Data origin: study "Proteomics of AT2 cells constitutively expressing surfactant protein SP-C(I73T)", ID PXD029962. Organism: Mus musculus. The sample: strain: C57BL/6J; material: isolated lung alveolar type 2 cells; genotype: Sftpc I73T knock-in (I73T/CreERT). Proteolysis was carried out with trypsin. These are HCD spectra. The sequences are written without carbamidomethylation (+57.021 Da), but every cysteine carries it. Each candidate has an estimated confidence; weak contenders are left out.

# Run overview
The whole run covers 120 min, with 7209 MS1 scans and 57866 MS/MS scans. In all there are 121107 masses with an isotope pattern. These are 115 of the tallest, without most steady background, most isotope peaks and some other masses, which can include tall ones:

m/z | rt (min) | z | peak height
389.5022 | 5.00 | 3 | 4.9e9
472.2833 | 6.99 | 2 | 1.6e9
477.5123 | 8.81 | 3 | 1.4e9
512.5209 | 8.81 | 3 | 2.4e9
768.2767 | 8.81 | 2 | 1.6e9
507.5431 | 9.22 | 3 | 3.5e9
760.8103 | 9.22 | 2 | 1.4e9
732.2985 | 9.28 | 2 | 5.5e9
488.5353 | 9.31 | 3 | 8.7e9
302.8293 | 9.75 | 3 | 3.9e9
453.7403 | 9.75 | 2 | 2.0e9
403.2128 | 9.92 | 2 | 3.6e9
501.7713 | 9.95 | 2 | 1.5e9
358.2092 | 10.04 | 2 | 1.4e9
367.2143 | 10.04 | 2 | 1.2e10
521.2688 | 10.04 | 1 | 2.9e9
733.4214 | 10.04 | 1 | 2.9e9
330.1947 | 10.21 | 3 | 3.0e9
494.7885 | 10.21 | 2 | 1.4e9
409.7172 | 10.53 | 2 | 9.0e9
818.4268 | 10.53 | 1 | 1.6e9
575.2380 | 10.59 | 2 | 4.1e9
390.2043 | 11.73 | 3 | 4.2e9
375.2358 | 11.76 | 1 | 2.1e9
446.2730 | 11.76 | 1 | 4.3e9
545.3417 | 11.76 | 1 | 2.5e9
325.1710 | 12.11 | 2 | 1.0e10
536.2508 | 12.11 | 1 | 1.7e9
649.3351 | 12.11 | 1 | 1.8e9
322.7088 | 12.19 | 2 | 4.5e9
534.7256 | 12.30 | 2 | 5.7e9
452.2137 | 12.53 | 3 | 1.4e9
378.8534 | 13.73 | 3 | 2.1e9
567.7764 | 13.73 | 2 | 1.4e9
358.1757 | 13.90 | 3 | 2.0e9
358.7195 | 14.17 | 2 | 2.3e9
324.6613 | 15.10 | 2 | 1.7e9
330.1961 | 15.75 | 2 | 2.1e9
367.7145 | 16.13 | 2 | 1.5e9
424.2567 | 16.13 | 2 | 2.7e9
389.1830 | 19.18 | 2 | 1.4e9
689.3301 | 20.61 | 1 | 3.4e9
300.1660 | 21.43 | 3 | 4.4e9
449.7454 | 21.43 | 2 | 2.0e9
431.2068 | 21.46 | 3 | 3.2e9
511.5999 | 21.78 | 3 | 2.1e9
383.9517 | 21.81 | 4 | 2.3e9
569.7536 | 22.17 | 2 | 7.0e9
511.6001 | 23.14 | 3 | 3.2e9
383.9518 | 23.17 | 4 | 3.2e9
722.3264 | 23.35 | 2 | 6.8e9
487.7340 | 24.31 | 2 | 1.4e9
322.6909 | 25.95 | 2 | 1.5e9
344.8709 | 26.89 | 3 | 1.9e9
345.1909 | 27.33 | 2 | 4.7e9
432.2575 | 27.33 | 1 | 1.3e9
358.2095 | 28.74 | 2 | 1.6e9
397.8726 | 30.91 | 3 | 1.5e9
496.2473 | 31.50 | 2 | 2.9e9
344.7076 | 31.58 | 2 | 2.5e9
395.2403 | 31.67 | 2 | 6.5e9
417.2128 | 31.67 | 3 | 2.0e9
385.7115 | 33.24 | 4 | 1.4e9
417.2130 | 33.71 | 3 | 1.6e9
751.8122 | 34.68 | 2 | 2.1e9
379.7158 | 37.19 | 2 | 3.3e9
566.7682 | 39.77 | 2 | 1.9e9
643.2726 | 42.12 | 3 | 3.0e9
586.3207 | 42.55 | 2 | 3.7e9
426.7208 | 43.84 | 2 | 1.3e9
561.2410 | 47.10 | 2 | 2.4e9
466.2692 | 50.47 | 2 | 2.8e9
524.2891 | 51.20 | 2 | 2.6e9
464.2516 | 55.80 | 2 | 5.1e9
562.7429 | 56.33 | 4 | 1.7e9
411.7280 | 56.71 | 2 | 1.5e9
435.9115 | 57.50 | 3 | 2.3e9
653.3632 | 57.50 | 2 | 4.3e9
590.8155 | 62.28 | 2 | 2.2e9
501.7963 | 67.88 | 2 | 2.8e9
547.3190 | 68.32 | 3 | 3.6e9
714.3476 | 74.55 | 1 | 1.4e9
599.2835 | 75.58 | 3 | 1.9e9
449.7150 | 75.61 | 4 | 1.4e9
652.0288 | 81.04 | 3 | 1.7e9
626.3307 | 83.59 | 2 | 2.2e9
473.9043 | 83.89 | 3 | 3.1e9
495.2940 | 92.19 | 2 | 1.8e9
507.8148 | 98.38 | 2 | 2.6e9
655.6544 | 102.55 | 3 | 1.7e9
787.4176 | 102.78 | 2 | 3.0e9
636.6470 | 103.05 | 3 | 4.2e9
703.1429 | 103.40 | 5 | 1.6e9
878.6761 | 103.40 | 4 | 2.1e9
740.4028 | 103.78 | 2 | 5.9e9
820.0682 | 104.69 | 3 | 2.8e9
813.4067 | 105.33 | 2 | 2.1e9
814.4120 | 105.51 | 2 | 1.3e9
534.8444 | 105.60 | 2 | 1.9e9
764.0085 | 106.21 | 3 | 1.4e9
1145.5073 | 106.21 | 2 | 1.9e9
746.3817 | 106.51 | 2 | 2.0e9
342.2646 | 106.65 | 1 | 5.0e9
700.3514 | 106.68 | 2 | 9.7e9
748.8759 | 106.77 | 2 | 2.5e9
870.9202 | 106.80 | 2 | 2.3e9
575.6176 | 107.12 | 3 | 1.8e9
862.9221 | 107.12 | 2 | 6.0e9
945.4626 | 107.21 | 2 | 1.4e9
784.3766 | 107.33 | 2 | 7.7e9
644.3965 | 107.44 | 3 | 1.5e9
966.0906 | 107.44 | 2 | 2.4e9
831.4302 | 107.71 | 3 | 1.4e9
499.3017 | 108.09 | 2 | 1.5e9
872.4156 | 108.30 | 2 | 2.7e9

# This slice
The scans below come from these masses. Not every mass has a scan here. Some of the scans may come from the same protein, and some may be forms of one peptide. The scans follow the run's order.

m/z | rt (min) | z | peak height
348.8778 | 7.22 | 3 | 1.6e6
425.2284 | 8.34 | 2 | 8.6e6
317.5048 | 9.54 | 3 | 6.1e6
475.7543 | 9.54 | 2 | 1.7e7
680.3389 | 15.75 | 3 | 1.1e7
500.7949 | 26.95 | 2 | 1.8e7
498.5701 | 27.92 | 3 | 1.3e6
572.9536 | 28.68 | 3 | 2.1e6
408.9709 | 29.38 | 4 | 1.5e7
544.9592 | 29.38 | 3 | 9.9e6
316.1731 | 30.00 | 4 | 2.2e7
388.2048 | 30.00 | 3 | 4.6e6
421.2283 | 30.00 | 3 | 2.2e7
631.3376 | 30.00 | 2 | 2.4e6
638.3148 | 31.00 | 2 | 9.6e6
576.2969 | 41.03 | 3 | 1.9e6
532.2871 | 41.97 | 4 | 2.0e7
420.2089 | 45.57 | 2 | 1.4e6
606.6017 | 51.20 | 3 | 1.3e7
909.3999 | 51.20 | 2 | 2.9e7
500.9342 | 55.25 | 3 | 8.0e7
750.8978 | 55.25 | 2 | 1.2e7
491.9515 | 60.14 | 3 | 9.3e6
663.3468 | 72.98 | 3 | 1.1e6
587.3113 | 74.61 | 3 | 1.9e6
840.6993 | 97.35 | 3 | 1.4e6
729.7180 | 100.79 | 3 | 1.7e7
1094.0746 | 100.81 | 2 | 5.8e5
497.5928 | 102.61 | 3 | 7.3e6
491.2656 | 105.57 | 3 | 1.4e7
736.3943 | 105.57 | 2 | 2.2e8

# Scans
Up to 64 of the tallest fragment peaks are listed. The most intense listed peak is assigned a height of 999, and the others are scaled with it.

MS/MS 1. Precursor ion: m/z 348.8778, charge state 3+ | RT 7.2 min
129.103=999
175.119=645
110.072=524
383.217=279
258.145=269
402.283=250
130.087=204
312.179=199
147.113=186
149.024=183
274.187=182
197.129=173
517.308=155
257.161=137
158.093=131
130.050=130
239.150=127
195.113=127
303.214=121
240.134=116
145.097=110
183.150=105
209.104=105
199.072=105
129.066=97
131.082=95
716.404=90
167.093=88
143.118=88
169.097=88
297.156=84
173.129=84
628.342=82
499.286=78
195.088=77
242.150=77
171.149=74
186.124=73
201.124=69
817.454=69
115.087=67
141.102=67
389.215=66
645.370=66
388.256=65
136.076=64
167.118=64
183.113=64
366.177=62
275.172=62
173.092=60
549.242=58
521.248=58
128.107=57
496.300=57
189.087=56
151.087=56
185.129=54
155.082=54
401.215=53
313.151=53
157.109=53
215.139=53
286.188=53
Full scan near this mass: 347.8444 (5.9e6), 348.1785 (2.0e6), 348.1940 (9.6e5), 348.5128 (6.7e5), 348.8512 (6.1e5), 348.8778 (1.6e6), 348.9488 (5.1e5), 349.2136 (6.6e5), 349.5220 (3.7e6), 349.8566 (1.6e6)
Peak identities:
147.113,y1
303.214,y2
402.283,y3
517.308,y4
645.370,y5
716.404,y6
817.454,y7
129.103,y1-18
130.087,y1-17
286.188,y2-17
628.342,y5-17
Rank 1: KVTAQDVRK (confidence 99%)

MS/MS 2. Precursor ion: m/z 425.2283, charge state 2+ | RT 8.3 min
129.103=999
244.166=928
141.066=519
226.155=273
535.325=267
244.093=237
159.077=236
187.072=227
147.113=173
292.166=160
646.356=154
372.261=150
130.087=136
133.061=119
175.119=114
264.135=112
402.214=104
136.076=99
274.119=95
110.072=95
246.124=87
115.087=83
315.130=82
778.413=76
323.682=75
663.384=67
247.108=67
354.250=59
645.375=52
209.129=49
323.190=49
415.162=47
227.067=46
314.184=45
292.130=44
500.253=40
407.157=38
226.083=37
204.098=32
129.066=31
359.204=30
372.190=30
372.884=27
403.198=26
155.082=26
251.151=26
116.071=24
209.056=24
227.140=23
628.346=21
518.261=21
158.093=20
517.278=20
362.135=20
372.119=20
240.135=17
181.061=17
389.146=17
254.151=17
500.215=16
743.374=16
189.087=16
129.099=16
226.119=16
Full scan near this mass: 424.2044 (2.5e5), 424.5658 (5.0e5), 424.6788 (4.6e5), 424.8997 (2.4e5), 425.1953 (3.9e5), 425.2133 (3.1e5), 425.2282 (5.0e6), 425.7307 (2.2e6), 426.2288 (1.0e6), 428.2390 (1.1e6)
Peak identities:
147.113,y1
244.166,y2
372.261,y3
535.325,y4
663.384,y5
778.413,y6
187.072,b2
315.130,b3
129.103,y1-18
130.087,y1-17
226.155,y2-18
227.140,y2-17
354.250,y3-18
646.356,y5-17
323.682,y5-17(2+)
159.077,a2
407.157,internal DQY
517.278,internal QYKP
136.076,Y immonium
Rank 1: ADQYKPK (confidence 99%)

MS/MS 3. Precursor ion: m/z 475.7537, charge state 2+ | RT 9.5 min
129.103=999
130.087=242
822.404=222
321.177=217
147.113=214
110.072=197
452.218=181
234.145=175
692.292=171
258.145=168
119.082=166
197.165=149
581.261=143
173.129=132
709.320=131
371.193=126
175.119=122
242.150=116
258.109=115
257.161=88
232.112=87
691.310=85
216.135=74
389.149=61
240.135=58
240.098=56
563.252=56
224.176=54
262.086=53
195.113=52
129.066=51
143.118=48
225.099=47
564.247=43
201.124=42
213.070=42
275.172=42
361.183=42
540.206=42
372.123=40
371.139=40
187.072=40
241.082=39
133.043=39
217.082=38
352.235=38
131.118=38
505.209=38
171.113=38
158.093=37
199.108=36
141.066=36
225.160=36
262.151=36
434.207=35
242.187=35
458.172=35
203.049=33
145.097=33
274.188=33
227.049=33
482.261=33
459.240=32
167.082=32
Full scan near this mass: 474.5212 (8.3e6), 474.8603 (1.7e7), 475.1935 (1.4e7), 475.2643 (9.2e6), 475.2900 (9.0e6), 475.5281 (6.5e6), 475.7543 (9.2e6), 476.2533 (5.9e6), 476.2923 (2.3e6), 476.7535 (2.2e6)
Peak identities:
147.113,y1
234.145,y2
321.177,y3
452.218,y4
581.261,y5
709.320,y6
822.404,y7
242.187,b2
129.103,y1-18
130.087,y1-17
216.135,y2-18
434.207,y4-18
563.252,y5-18
691.310,y6-18
692.292,y6-17
224.176,b2-18
225.160,b2-17
352.235,b3-18
482.261,b4-17
371.139,internal QEM-18
371.193,internal LQE
389.149,internal QEM
Rank 1: KLQEMSSK (confidence 99%)

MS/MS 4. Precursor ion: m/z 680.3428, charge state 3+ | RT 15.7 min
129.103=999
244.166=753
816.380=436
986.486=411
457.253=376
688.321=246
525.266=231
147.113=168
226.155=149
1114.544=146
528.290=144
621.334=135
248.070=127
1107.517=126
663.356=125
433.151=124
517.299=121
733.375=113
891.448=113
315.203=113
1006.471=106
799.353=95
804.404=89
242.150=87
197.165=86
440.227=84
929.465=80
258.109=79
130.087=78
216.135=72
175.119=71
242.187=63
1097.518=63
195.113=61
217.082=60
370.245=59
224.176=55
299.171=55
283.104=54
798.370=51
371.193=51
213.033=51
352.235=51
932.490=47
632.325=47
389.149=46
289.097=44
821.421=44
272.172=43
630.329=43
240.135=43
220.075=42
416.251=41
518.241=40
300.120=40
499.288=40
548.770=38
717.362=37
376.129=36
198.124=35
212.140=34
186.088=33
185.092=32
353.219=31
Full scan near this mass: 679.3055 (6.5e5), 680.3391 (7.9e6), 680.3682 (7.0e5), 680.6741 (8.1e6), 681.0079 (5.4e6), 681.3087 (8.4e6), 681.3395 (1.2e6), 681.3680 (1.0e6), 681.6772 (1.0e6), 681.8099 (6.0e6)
Peak identities:
147.113,y1
244.166,y2
315.203,y3
416.251,y4
517.299,y5
632.325,y6
733.375,y7
891.448,y9
1006.471,y10
1107.517,y11
242.187,b2
370.245,b3
499.288,b4
630.329,b5
717.362,b6
932.490,b8
129.103,y1-18
130.087,y1-17
226.155,y2-18
224.176,b2-18
352.235,b3-18
353.219,b3-17
371.193,internal LQE
389.149,internal QEM
Rank 1: KLQEMSSKTDSATDTTAPK (confidence 99%)

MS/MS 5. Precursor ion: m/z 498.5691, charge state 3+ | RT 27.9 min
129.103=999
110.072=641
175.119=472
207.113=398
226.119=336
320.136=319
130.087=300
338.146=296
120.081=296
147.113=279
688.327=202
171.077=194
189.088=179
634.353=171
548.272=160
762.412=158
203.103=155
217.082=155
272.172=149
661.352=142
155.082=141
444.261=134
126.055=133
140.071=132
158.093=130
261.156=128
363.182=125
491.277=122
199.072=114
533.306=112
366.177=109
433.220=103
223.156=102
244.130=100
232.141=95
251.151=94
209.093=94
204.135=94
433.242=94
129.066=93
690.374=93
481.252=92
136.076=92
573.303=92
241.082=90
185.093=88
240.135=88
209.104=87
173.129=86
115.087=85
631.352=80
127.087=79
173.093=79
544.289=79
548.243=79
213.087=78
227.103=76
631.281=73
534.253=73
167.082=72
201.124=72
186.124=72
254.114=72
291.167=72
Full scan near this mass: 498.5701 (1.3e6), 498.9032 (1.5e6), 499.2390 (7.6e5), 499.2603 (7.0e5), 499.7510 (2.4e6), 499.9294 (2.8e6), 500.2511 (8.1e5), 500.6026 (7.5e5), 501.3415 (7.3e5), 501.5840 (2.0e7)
Peak identities:
175.119,y1
232.141,y2
363.182,y3
491.277,y4
690.374,y6
217.082,b2
158.093,y1-17
199.072,b2-18
189.088,a2
Rank 1: ESLSEEEAQKMGR (confidence 90%)

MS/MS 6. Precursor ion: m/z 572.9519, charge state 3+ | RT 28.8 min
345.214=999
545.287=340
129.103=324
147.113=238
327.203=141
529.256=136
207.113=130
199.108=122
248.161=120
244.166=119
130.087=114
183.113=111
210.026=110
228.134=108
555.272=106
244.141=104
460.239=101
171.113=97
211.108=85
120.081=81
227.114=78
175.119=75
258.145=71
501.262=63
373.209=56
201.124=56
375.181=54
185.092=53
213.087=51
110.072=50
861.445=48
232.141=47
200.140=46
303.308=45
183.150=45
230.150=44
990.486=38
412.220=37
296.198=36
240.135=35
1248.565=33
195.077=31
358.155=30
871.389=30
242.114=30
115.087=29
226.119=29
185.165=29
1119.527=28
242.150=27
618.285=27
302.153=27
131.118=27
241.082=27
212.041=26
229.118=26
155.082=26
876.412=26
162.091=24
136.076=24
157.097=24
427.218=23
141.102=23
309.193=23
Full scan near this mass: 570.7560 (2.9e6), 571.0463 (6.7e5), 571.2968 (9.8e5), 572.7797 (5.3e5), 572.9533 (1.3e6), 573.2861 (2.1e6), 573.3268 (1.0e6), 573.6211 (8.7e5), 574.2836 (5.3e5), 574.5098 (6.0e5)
Peak identities:
147.113,y1
244.166,y2
373.209,y3
460.239,y4
861.445,y8
990.486,y9
1119.527,y10
1248.565,y11
228.134,b2
129.103,y1-18
130.087,y1-17
211.108,b2-17
200.140,a2
Rank 1: LNLQEEEGSTRSEPK (confidence 99%)

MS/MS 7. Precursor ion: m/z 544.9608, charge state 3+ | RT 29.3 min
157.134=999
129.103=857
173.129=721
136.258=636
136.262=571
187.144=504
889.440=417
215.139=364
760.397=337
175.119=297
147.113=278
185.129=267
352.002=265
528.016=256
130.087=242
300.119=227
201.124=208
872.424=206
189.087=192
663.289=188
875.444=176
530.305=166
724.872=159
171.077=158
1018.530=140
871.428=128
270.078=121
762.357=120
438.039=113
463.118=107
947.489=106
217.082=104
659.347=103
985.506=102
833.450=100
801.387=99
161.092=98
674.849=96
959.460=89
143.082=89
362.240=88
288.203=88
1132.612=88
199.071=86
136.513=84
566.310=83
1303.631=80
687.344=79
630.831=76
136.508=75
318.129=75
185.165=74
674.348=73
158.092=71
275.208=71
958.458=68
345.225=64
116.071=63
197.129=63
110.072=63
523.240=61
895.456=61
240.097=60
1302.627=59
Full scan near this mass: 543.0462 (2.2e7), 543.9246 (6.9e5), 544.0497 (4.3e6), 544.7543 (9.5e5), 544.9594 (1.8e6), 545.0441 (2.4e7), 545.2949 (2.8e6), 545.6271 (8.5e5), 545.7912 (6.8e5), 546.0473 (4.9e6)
Peak identities:
147.113,y1
275.208,y2
362.240,y3
833.450,y7
947.489,y8
1018.530,y9
566.310,y10(2+)
630.831,y11(2+)
674.348,y12(2+)
724.872,y13(2+)
185.129,b2
129.103,y1-18
130.087,y1-17
157.134,a2
300.119,internal TSE-18
318.129,internal TSE
674.849,y12(2+) M+1
Rank 1: ALTSELANARDESKK (confidence 99%)

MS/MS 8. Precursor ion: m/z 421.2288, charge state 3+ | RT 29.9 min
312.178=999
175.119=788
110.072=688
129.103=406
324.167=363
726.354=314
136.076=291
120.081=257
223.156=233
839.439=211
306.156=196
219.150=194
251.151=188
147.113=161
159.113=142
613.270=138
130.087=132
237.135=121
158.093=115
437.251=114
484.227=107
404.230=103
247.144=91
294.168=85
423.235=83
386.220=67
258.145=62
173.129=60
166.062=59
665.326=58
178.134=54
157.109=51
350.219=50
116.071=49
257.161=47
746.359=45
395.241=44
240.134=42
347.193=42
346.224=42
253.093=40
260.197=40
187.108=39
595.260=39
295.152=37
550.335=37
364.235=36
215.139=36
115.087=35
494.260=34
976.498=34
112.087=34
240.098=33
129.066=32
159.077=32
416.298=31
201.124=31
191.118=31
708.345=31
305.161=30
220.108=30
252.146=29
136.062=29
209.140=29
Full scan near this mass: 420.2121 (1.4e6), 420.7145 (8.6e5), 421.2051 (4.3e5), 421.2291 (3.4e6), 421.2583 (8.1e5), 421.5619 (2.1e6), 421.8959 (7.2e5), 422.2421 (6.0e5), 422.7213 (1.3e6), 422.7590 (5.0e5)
Peak identities:
175.119,y1
312.178,y2
484.227,y4
613.270,y5
726.354,y6
839.439,y7
976.498,y8
187.108,b2
423.235,b4
157.109,y1-18
158.093,y1-17
294.168,y2-18
295.152,y2-17
595.260,y5-18
708.345,y6-18
159.113,a2
395.241,a4
209.140,internal VH-28
223.156,internal HI-28
237.135,internal VH
251.151,internal HI
253.093,internal DH
306.156,internal SVH-18
324.167,internal SVH
350.219,internal VHI
364.235,internal HII
437.251,internal SVHI
110.072,H immonium
112.087,R-17 immonium
Rank 1: VSVHIIEGDHR (confidence 99%)

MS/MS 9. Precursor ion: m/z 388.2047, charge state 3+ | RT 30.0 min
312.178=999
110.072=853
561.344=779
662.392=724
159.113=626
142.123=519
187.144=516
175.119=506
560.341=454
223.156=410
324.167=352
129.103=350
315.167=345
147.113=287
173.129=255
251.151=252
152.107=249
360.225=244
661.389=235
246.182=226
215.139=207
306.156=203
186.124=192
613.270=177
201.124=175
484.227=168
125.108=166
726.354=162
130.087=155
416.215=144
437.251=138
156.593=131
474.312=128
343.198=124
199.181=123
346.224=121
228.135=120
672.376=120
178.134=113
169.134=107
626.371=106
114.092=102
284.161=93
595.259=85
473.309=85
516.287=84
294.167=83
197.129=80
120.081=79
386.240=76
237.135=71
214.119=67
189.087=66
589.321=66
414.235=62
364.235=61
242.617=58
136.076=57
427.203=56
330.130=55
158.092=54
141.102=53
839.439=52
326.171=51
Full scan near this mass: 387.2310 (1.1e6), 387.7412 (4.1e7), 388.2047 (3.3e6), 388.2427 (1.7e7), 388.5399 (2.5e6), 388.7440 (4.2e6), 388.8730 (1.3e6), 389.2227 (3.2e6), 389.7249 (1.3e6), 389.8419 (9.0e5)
Against scan 8, this peptide measures about 99.07 Da lighter. The two peak together, so the shorter may have broken off the longer in the ion source. Recurring here: scan 8's y1, y2, y4, y5, y6 and y7. Moved by the same mass: that scan's b4 to 324.167 (b3 here).
Peak identities:
175.119,y1
312.178,y2
156.593,y2(2+)
427.203,y3
484.227,y4
242.617,y4(2+)
613.270,y5
726.354,y6
839.439,y7
326.171,y8(3+)
324.167,b3
437.251,b4
158.092,y1-17
294.167,y2-18
595.259,y5-18
306.156,b3-18
159.113,a2
364.235,internal HII
110.072,H immonium
Rank 1: SVHIIEGDHR (confidence 99%)

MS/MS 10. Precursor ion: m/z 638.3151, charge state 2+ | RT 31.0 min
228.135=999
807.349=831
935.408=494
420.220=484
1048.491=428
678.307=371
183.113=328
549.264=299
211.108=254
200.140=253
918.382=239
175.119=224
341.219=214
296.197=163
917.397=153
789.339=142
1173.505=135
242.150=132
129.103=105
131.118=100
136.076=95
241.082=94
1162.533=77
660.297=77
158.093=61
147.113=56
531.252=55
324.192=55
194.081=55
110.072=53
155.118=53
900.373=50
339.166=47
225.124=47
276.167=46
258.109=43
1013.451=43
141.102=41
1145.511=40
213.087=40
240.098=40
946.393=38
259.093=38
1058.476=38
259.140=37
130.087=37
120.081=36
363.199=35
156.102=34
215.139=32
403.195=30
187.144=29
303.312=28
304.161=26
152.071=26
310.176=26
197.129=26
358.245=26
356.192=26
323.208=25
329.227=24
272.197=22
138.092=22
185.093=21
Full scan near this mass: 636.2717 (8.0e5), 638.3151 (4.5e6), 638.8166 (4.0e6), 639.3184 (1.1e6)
Relative to scan 6, the neutral mass is about 441.22 Da lighter. Recurring here: scan 6's b2. Moved by the same mass: scan 6's y8 to 420.220 (y4 here), y9 to 549.264 (y5 here), y10 to 678.307 (y6 here), y11 to 807.349 (y7 here).
Peak identities:
175.119,y1
276.167,y2
363.199,y3
420.220,y4
549.264,y5
678.307,y6
807.349,y7
935.408,y8
1048.491,y9
1162.533,y10
228.135,b2
341.219,b3
158.093,y1-17
259.140,y2-17
403.195,y4-17
531.252,y5-18
660.297,y6-18
789.339,y7-18
917.397,y8-18
918.382,y8-17
1145.511,y10-17
211.108,b2-17
323.208,b3-18
324.192,b3-17
200.140,a2
240.098,internal QE-18
241.082,internal EE-18
242.150,internal LQ
258.109,internal QE
259.093,internal EE
356.192,internal NLQ
Rank 1: LNLQEEEGSTR (confidence 99%)

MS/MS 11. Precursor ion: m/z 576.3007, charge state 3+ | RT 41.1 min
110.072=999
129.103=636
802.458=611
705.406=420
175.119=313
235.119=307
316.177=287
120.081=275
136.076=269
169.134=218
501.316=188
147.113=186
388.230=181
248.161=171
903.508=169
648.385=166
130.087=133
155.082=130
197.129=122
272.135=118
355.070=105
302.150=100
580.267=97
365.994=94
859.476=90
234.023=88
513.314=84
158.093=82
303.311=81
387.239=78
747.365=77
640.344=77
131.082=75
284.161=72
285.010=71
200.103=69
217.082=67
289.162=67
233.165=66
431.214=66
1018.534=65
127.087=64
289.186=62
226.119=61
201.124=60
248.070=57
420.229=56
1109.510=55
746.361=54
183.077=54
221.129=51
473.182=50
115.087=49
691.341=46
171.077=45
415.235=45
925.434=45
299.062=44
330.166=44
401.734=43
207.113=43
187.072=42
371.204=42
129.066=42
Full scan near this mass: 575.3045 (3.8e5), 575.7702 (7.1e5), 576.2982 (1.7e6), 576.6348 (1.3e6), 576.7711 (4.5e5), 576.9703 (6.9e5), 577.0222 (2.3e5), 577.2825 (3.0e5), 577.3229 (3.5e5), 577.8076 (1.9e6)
Peak identities:
175.119,y1
289.162,y2
388.230,y3
501.316,y4
648.385,y5
705.406,y6
802.458,y7
401.734,y7(2+)
903.508,y8
1018.534,y9
235.119,b2
158.093,y1-17
272.135,y2-17
371.204,y3-17
316.177,b3-18
691.341,b6-18
127.087,internal PG-28
155.082,internal PG
169.134,internal PV-28
197.129,internal PV
217.082,internal DT
248.070,internal SC
284.161,internal PVS
302.150,internal PGF
415.235,internal PGFI
110.072,H immonium
120.081,F immonium
Rank 1: HPVSCKDTPGFIVNR (confidence 90%)

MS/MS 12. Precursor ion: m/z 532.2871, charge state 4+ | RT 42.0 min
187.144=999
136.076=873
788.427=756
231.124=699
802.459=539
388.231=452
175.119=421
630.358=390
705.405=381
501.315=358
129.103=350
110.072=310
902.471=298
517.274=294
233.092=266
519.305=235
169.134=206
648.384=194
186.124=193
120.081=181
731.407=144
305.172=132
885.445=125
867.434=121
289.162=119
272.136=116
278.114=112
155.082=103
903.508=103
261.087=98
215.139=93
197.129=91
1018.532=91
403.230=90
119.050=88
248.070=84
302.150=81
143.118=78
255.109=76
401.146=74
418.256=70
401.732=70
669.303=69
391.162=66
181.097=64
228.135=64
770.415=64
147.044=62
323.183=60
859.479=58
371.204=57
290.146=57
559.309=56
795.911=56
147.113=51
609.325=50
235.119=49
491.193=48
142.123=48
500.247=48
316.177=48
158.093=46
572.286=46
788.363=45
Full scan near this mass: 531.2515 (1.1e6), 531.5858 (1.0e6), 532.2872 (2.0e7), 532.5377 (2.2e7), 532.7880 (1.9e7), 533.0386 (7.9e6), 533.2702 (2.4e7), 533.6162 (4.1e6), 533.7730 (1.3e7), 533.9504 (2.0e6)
Compared with scan 11, this peptide measures about 399.24 Da heavier. Shared peaks include that scan's y3, y4, y5, y6, y7, y7(2+), y8 and y9.
Peak identities:
175.119,y1
289.162,y2
388.231,y3
501.315,y4
648.384,y5
705.405,y6
802.459,y7
401.732,y7(2+)
903.508,y8
1018.532,y9
215.139,b2
158.093,y1-17
272.136,y2-17
371.204,y3-17
197.129,b2-18
519.305,b5-18
187.144,a2
155.082,internal PG
186.124,internal GK
235.119,internal HP
248.070,internal SC
302.150,internal PGF
323.183,internal GKH
491.193,internal SCKD
572.286,internal PVSCK
110.072,H immonium
120.081,F immonium
Rank 1: TLGKHPVSCKDTPGFIVNR (confidence 99%)

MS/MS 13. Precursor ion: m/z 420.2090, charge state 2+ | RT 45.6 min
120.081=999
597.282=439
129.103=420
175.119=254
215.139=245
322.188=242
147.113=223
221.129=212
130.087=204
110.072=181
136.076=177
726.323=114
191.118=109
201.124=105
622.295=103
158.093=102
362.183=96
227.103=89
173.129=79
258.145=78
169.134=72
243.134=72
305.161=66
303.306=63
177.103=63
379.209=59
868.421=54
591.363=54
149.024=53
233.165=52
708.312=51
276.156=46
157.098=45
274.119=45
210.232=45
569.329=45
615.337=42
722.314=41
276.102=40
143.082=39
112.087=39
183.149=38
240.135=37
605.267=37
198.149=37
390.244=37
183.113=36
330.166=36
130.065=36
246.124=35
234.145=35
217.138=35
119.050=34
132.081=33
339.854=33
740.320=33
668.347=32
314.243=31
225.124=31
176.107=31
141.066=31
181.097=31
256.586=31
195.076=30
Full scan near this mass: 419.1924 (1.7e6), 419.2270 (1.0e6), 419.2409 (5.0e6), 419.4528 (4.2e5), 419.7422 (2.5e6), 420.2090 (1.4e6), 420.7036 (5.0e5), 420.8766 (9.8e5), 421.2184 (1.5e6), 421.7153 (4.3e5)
Peak identities:
175.119,y1
322.188,y2
379.209,y3
597.282,y5
726.323,y6
243.134,b2
330.166,b3
158.093,y1-17
305.161,y2-17
362.183,y3-17
708.312,y6-18
225.124,b2-18
215.139,a2
276.102,internal SMG
112.087,R-17 immonium
120.081,F immonium
Rank 1: LESMGFR (confidence 99%)

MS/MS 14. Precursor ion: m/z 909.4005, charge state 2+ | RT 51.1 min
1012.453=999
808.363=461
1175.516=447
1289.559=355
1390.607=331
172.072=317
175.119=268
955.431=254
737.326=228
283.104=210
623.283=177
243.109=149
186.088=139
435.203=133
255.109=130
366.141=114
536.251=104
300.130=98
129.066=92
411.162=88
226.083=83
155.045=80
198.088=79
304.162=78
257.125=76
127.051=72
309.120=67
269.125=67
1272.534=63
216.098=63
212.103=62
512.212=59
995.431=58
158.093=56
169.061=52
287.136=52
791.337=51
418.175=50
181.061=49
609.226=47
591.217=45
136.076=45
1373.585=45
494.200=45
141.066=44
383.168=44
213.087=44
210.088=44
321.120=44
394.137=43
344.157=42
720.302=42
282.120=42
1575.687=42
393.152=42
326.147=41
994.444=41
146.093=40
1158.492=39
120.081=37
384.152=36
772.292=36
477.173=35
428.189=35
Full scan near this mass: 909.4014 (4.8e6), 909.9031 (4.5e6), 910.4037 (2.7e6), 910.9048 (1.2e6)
Peak identities:
175.119,y1
304.162,y2
435.203,y3
536.251,y4
623.283,y5
737.326,y6
808.363,y7
955.431,y8
1012.453,y9
1175.516,y10
1289.559,y11
1390.607,y12
1575.687,y14
172.072,b2
243.109,b3
300.130,b4
428.189,b5
158.093,y1-17
287.136,y2-17
418.175,y3-17
720.302,y6-17
791.337,y7-17
994.444,y9-18
995.431,y9-17
1158.492,y10-17
1272.534,y11-17
1373.585,y12-17
155.045,b2-17
226.083,b3-17
282.120,b4-18
283.104,b4-17
411.162,b5-17
512.212,b6-17
129.066,internal AG
186.088,internal NA
198.088,internal TN-18
216.098,internal TN
257.125,internal AGQ
326.147,internal QTN-18
344.157,internal QTN
120.081,F immonium
136.076,Y immonium
Rank 1: GNAGQTNYGFANSTMER (confidence 99%)

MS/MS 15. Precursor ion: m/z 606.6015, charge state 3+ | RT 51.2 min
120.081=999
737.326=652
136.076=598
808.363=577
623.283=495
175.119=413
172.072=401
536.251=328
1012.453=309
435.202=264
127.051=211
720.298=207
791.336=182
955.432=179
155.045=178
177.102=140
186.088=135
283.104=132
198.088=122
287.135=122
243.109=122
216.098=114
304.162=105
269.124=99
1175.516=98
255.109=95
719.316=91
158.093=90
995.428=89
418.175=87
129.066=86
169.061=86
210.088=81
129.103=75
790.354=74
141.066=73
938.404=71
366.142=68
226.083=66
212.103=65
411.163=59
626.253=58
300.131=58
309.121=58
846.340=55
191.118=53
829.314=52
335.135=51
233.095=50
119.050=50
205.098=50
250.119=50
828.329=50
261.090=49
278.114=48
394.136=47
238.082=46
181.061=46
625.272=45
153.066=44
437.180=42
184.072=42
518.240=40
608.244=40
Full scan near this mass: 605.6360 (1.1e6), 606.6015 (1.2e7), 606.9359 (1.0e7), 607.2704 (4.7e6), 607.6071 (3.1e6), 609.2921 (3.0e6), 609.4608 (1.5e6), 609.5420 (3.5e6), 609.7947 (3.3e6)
The same neutral mass as scan 14, in a different charge state and at about the same time. Recurring here: that scan's y3, y4, y5, y6, y7, y8, y9 and y10.
Peak identities:
175.119,y1
304.162,y2
435.202,y3
536.251,y4
623.283,y5
737.326,y6
808.363,y7
955.432,y8
1012.453,y9
1175.516,y10
172.072,b2
243.109,b3
300.131,b4
158.093,y1-17
287.135,y2-17
418.175,y3-17
518.240,y4-18
719.316,y6-18
720.298,y6-17
790.354,y7-18
791.336,y7-17
938.404,y8-17
995.428,y9-17
155.045,b2-17
226.083,b3-17
283.104,b4-17
411.163,b5-17
625.272,b7-18
626.253,b7-17
846.340,b9-17
129.066,internal AG
177.102,internal GF-28
186.088,internal NA
198.088,internal TN-18
205.098,internal GF
216.098,internal TN
233.095,internal TM
250.119,internal NY-28
261.090,internal ME
278.114,internal NY
335.135,internal NYG
120.081,F immonium
136.076,Y immonium
Rank 1: GNAGQTNYGFANSTMER (confidence 99%)

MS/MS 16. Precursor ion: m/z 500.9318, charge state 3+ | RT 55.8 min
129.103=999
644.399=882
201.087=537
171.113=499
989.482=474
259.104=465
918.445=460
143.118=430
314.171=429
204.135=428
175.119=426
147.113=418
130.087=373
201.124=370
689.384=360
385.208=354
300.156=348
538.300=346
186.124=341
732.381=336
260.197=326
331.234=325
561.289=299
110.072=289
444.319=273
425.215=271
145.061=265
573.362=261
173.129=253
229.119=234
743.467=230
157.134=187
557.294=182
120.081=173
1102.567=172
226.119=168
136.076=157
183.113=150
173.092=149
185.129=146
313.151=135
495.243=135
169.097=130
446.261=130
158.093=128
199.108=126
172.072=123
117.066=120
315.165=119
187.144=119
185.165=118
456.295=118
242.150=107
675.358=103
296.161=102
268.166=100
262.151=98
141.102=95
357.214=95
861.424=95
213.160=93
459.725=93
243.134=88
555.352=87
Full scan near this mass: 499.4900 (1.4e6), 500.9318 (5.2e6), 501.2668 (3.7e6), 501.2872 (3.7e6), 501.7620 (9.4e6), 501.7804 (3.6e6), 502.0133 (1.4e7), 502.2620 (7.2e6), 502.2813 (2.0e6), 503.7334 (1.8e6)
Peak identities:
175.119,y1
262.151,y2
425.215,y3
538.300,y4
675.358,y5
732.381,y6
861.424,y7
918.445,y8
459.725,y8(2+)
989.482,y9
495.243,y9(2+)
1102.567,y10
171.113,b2
300.156,b3
158.093,y1-17
143.118,a2
242.150,internal LAG
110.072,H immonium
136.076,Y immonium
Rank 1: VAEVLAGEGHLYSR (confidence 99%)

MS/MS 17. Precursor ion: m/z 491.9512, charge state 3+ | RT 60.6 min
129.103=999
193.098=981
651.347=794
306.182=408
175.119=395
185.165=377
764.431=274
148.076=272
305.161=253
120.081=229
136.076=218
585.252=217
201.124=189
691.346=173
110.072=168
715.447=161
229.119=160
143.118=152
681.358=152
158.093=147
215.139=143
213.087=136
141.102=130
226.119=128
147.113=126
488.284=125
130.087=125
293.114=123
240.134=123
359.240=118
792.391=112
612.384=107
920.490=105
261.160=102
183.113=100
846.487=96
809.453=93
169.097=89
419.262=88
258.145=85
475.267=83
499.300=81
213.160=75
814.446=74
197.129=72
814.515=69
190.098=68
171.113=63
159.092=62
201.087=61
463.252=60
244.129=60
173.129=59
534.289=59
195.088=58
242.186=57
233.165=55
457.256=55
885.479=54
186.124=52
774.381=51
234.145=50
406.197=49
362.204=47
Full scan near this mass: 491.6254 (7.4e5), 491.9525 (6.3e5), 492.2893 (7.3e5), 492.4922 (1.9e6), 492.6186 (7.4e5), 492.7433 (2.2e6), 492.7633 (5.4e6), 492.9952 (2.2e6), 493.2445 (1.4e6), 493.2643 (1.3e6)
Peak identities:
147.113,y1
362.204,y3
463.252,y4
691.346,y6
792.391,y7
920.490,y8
213.160,b2
129.103,y1-18
130.087,y1-17
258.145,y2-17
774.381,y7-18
185.165,a2
Rank 1: LVEVIKTPMTSQK (confidence 90%)

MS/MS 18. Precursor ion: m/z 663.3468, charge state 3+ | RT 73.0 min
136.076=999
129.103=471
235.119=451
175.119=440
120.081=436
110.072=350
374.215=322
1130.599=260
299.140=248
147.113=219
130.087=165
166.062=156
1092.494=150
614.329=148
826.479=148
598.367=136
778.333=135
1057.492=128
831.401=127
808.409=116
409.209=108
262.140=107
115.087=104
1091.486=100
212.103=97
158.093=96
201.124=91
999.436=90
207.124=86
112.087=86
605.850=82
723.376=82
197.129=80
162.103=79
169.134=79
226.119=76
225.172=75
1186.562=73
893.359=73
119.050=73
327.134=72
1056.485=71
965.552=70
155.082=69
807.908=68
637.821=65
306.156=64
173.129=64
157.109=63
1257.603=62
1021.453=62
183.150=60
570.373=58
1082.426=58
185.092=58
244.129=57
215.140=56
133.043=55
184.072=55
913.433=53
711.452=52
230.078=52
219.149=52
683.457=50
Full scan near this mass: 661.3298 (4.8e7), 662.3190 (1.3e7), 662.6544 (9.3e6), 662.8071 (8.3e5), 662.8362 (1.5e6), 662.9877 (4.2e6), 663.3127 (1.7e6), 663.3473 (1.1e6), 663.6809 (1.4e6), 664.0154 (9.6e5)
Peak identities:
175.119,y1
374.215,y3
778.333,y7
893.359,y8
598.367,b6
711.452,b7
826.479,b8
605.850,b11(2+)
807.908,b15(2+)
157.109,y1-18
158.093,y1-17
965.552,b9-17
570.373,a6
683.457,a7
112.087,R-17 immonium
808.409,b15(2+) M+1
Rank 1: RLTGGLLDRLDDSSDQAR (confidence 90%)

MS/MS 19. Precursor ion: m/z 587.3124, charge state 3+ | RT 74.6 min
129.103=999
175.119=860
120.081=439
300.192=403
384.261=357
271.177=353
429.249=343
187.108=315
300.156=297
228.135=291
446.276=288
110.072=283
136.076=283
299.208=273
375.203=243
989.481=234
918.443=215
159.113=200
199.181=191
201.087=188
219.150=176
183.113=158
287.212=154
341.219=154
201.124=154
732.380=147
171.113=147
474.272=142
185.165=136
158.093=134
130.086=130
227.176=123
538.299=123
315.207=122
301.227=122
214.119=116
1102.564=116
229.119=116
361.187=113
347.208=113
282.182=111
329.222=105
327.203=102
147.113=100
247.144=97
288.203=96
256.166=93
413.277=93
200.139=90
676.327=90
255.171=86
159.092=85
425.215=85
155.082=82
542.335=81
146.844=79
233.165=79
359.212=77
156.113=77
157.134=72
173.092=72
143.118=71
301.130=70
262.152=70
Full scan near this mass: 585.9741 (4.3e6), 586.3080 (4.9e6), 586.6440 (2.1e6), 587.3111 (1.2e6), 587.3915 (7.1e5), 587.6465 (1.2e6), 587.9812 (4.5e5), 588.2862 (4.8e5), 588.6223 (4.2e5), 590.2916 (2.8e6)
Relative to scan 16, this peptide measures about 259.14 Da heavier. Recurring here: scan 16's y1, y2, y3, y4, y6, y8, y9 and y10.
Peak identities:
175.119,y1
262.152,y2
425.215,y3
538.299,y4
732.380,y6
918.443,y8
989.481,y9
1102.564,y10
359.212,b3
158.093,y1-17
299.208,internal KVA
300.156,internal VAE
341.219,internal VLAG
110.072,H immonium
136.076,Y immonium
Rank 1: MKVAEVLAGEGHLYSR (confidence 99%)

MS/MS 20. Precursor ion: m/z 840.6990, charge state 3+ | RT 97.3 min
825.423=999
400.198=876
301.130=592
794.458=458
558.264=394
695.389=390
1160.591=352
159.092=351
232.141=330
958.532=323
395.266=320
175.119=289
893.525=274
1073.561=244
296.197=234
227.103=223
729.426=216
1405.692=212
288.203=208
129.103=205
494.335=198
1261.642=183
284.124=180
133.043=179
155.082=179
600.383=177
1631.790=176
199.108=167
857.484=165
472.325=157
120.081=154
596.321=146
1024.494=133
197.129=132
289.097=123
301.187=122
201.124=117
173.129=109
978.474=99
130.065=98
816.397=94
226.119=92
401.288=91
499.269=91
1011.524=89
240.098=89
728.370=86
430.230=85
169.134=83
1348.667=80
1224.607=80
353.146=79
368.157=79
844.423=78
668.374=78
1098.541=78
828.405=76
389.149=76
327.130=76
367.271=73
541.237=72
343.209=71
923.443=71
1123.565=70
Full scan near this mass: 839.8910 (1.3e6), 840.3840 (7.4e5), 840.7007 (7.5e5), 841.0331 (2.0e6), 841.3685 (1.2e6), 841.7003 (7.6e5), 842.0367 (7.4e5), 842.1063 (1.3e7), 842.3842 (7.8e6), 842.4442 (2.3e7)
Peak identities:
175.119,y1
232.141,y2
558.264,y5
728.370,y7
825.423,y8
1011.524,y10
389.149,b3
541.237,y5-17
201.124,a2
327.130,internal PND
133.043,C(cam) immonium
159.092,W immonium
Rank 1: DLCQSECAQCWASVPGIPNDGR (confidence 90%)

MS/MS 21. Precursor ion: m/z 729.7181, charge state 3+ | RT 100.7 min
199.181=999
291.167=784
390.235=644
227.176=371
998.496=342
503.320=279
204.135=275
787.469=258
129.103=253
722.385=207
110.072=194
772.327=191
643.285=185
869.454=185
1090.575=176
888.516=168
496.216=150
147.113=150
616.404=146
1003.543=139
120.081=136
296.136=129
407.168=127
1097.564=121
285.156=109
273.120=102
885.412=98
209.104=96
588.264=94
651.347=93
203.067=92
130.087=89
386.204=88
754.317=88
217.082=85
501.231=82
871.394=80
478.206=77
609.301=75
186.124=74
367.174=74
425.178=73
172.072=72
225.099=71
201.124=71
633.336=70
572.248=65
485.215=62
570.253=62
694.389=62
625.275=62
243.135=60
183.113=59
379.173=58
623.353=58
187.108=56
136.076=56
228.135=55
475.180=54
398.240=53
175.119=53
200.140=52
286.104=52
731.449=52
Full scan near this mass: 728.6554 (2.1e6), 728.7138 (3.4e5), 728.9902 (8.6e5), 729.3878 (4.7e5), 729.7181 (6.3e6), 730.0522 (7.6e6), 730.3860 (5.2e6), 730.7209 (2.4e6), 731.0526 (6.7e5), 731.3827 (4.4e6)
Peak identities:
147.113,y1
204.135,y2
291.167,y3
390.235,y4
503.320,y5
616.404,y6
787.469,y8
888.516,y9
1003.543,y10
1090.575,y11
227.176,b2
651.347,b6
722.385,b7
869.454,b8
998.496,b9
1097.564,b10
129.103,y1-18
130.087,y1-17
186.124,y2-18
187.108,y2-17
633.336,b6-18
199.181,a2
623.353,a6
694.389,a7
172.072,internal GN
200.140,internal NL-28
203.067,internal SD
209.104,internal HA
217.082,internal DT
225.099,internal SH
228.135,internal NL
243.135,internal LE
273.120,internal TGN
285.156,internal GNL
296.136,internal ASH
367.174,internal ASHA
386.204,internal TGNL
398.240,internal GNLI
425.178,internal EASH
485.215,internal HAFE
110.072,H immonium
120.081,F immonium
Rank 1: LLEASHAFEVSDTGNLIVSGK (confidence 99%)

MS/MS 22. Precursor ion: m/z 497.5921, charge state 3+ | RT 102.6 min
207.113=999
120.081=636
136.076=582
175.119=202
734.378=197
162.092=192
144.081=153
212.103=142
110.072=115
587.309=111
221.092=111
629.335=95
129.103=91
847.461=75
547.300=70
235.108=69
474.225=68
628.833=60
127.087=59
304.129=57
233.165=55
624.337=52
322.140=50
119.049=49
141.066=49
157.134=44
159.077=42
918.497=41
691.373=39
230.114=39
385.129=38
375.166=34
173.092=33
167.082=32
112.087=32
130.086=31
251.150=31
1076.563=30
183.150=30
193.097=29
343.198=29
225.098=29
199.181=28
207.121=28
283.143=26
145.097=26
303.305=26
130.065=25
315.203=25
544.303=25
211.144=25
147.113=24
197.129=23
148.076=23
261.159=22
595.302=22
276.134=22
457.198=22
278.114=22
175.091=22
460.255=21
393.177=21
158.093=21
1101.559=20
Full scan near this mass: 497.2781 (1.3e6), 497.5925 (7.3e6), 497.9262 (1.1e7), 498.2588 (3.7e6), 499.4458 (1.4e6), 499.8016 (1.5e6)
Peak identities:
175.119,y1
547.300,y9(2+)
628.833,y10(2+)
235.108,b2
158.093,y1-17
474.225,y3-17
587.309,y4-17
734.378,y5-17
847.461,y6-17
918.497,y7-17
1076.563,y9-17
207.113,a2
141.066,internal GT-18
145.097,internal TA-28
159.077,internal GT
173.092,internal TA
193.097,internal YG-28
212.103,internal GTA-18
221.092,internal YG
230.114,internal GTA
233.165,internal LF-28
261.159,internal LF
304.129,internal YGT-18
322.140,internal YGT
343.198,internal GTAL
393.177,internal YGTA
112.087,R-17 immonium
120.081,F immonium
136.076,Y immonium
Rank 1: SFYGTALFLCRR (confidence 90%)

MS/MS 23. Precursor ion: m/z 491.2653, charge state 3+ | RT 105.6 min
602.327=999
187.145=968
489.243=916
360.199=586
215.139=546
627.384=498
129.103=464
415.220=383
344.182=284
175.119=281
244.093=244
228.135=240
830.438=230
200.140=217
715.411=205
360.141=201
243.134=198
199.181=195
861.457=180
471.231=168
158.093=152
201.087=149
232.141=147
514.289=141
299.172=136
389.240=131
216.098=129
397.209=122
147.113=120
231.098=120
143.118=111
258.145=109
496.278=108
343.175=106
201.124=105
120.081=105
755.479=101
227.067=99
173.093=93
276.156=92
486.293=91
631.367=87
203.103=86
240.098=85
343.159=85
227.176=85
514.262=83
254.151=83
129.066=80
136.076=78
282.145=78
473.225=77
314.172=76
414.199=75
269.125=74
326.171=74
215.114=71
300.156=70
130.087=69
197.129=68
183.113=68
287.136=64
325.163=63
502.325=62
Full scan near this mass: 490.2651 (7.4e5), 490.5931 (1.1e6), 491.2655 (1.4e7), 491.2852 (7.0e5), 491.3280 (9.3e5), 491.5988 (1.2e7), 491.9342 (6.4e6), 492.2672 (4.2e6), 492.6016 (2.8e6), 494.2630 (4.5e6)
Peak identities:
175.119,y1
232.141,y2
360.199,y3
489.243,y4
602.327,y5
715.411,y6
830.438,y7
215.139,b2
344.182,b3
415.220,b4
514.289,b5
158.093,y1-17
215.114,y2-17
343.175,y3-17
471.231,y4-18
197.129,b2-18
326.171,b3-18
397.209,b4-18
496.278,b5-18
187.145,a2
486.293,a5
173.093,internal EA-28
199.181,internal LL-28
200.140,internal VQ-28
201.087,internal EA
216.098,internal QD-28
227.176,internal LL
228.135,internal VQ
243.134,internal LE
244.093,internal QD
282.145,internal EAV-18
299.172,internal AVQ
300.156,internal EAV
314.172,internal LEA
414.199,internal AVQD
Rank 1: TLEAVQDLLEQGR (confidence 99%)

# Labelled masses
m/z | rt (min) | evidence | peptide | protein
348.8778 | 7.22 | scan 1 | KVTAQDVRK | Msn
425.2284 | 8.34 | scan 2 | ADQYKPK | Fasn
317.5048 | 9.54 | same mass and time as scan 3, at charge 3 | KLQEMSSK | Fasn
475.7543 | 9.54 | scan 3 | KLQEMSSK | Fasn
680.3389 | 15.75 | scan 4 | KLQEMSSKTDSATDTTAPK | Fasn
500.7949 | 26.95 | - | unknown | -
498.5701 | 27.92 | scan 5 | ESLSEEEAQKMGR | Srrt
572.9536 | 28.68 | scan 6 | LNLQEEEGSTRSEPK | Ank3
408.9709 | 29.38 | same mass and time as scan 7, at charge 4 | ALTSELANARDESKK | Msn
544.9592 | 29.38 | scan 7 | ALTSELANARDESKK | Msn
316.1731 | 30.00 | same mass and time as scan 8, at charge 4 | VSVHIIEGDHR | Fasn
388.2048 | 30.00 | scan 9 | SVHIIEGDHR | Fasn
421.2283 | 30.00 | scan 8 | VSVHIIEGDHR | Fasn
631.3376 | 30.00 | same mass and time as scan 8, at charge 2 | VSVHIIEGDHR | Fasn
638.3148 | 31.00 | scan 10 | LNLQEEEGSTR | Ank3
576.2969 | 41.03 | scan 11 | HPVSCKDTPGFIVNR | Hadh
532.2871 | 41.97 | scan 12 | TLGKHPVSCKDTPGFIVNR | Hadh
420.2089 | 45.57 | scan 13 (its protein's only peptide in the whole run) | LESMGFR | Trappc6b (rests on one peptide)
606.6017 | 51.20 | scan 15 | GNAGQTNYGFANSTMER | Fasn
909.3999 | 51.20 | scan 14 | GNAGQTNYGFANSTMER | Fasn
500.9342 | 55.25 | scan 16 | VAEVLAGEGHLYSR | Fasn
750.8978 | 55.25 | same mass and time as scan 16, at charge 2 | VAEVLAGEGHLYSR | Fasn
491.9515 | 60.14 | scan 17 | LVEVIKTPMTSQK | Hadh
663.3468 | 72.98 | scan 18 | RLTGGLLDRLDDSSDQAR | Ank3
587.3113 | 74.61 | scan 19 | MKVAEVLAGEGHLYSR | Fasn
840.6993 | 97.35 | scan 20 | DLCQSECAQCWASVPGIPNDGR | Ank3
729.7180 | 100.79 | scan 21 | LLEASHAFEVSDTGNLIVSGK | Fasn
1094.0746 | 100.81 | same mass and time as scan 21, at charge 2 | LLEASHAFEVSDTGNLIVSGK | Fasn
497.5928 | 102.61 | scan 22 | SFYGTALFLCRR | Fasn
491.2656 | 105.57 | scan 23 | TLEAVQDLLEQGR | Fasn
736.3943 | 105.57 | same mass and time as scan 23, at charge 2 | TLEAVQDLLEQGR | Fasn

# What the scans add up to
- Scans 1 and 7: 2 peptides of Moesin (Msn, P26041). These scans cover residues 64-72 and 524-538 of its 577 residues.
- Scans 2, 3, 4, 8, 9, 14, 15, 16, 19, 21, 22 and 23: 11 peptides of Fatty acid synthase (Fasn, P19096). These scans cover residues 430-442, 937-957, 1235-1250, 1388-1399, 2020-2036, 2180-2198, 2423-2429 and 2465-2475 of its 2504 residues.
- Scans 6, 10, 18 and 20: 4 peptides of Ankyrin-3 (Ank3, G5E8K5). These scans cover residues 1686-1707, 1801-1818 and 1926-1940 of its 1961 residues.
- Scans 11, 12 and 17: 3 peptides of Hydroxyacyl-coenzyme A dehydrogenase, mitochondrial (Hadh, Q61425). These scans cover residues 180-192 and 203-221 of its 314 residues.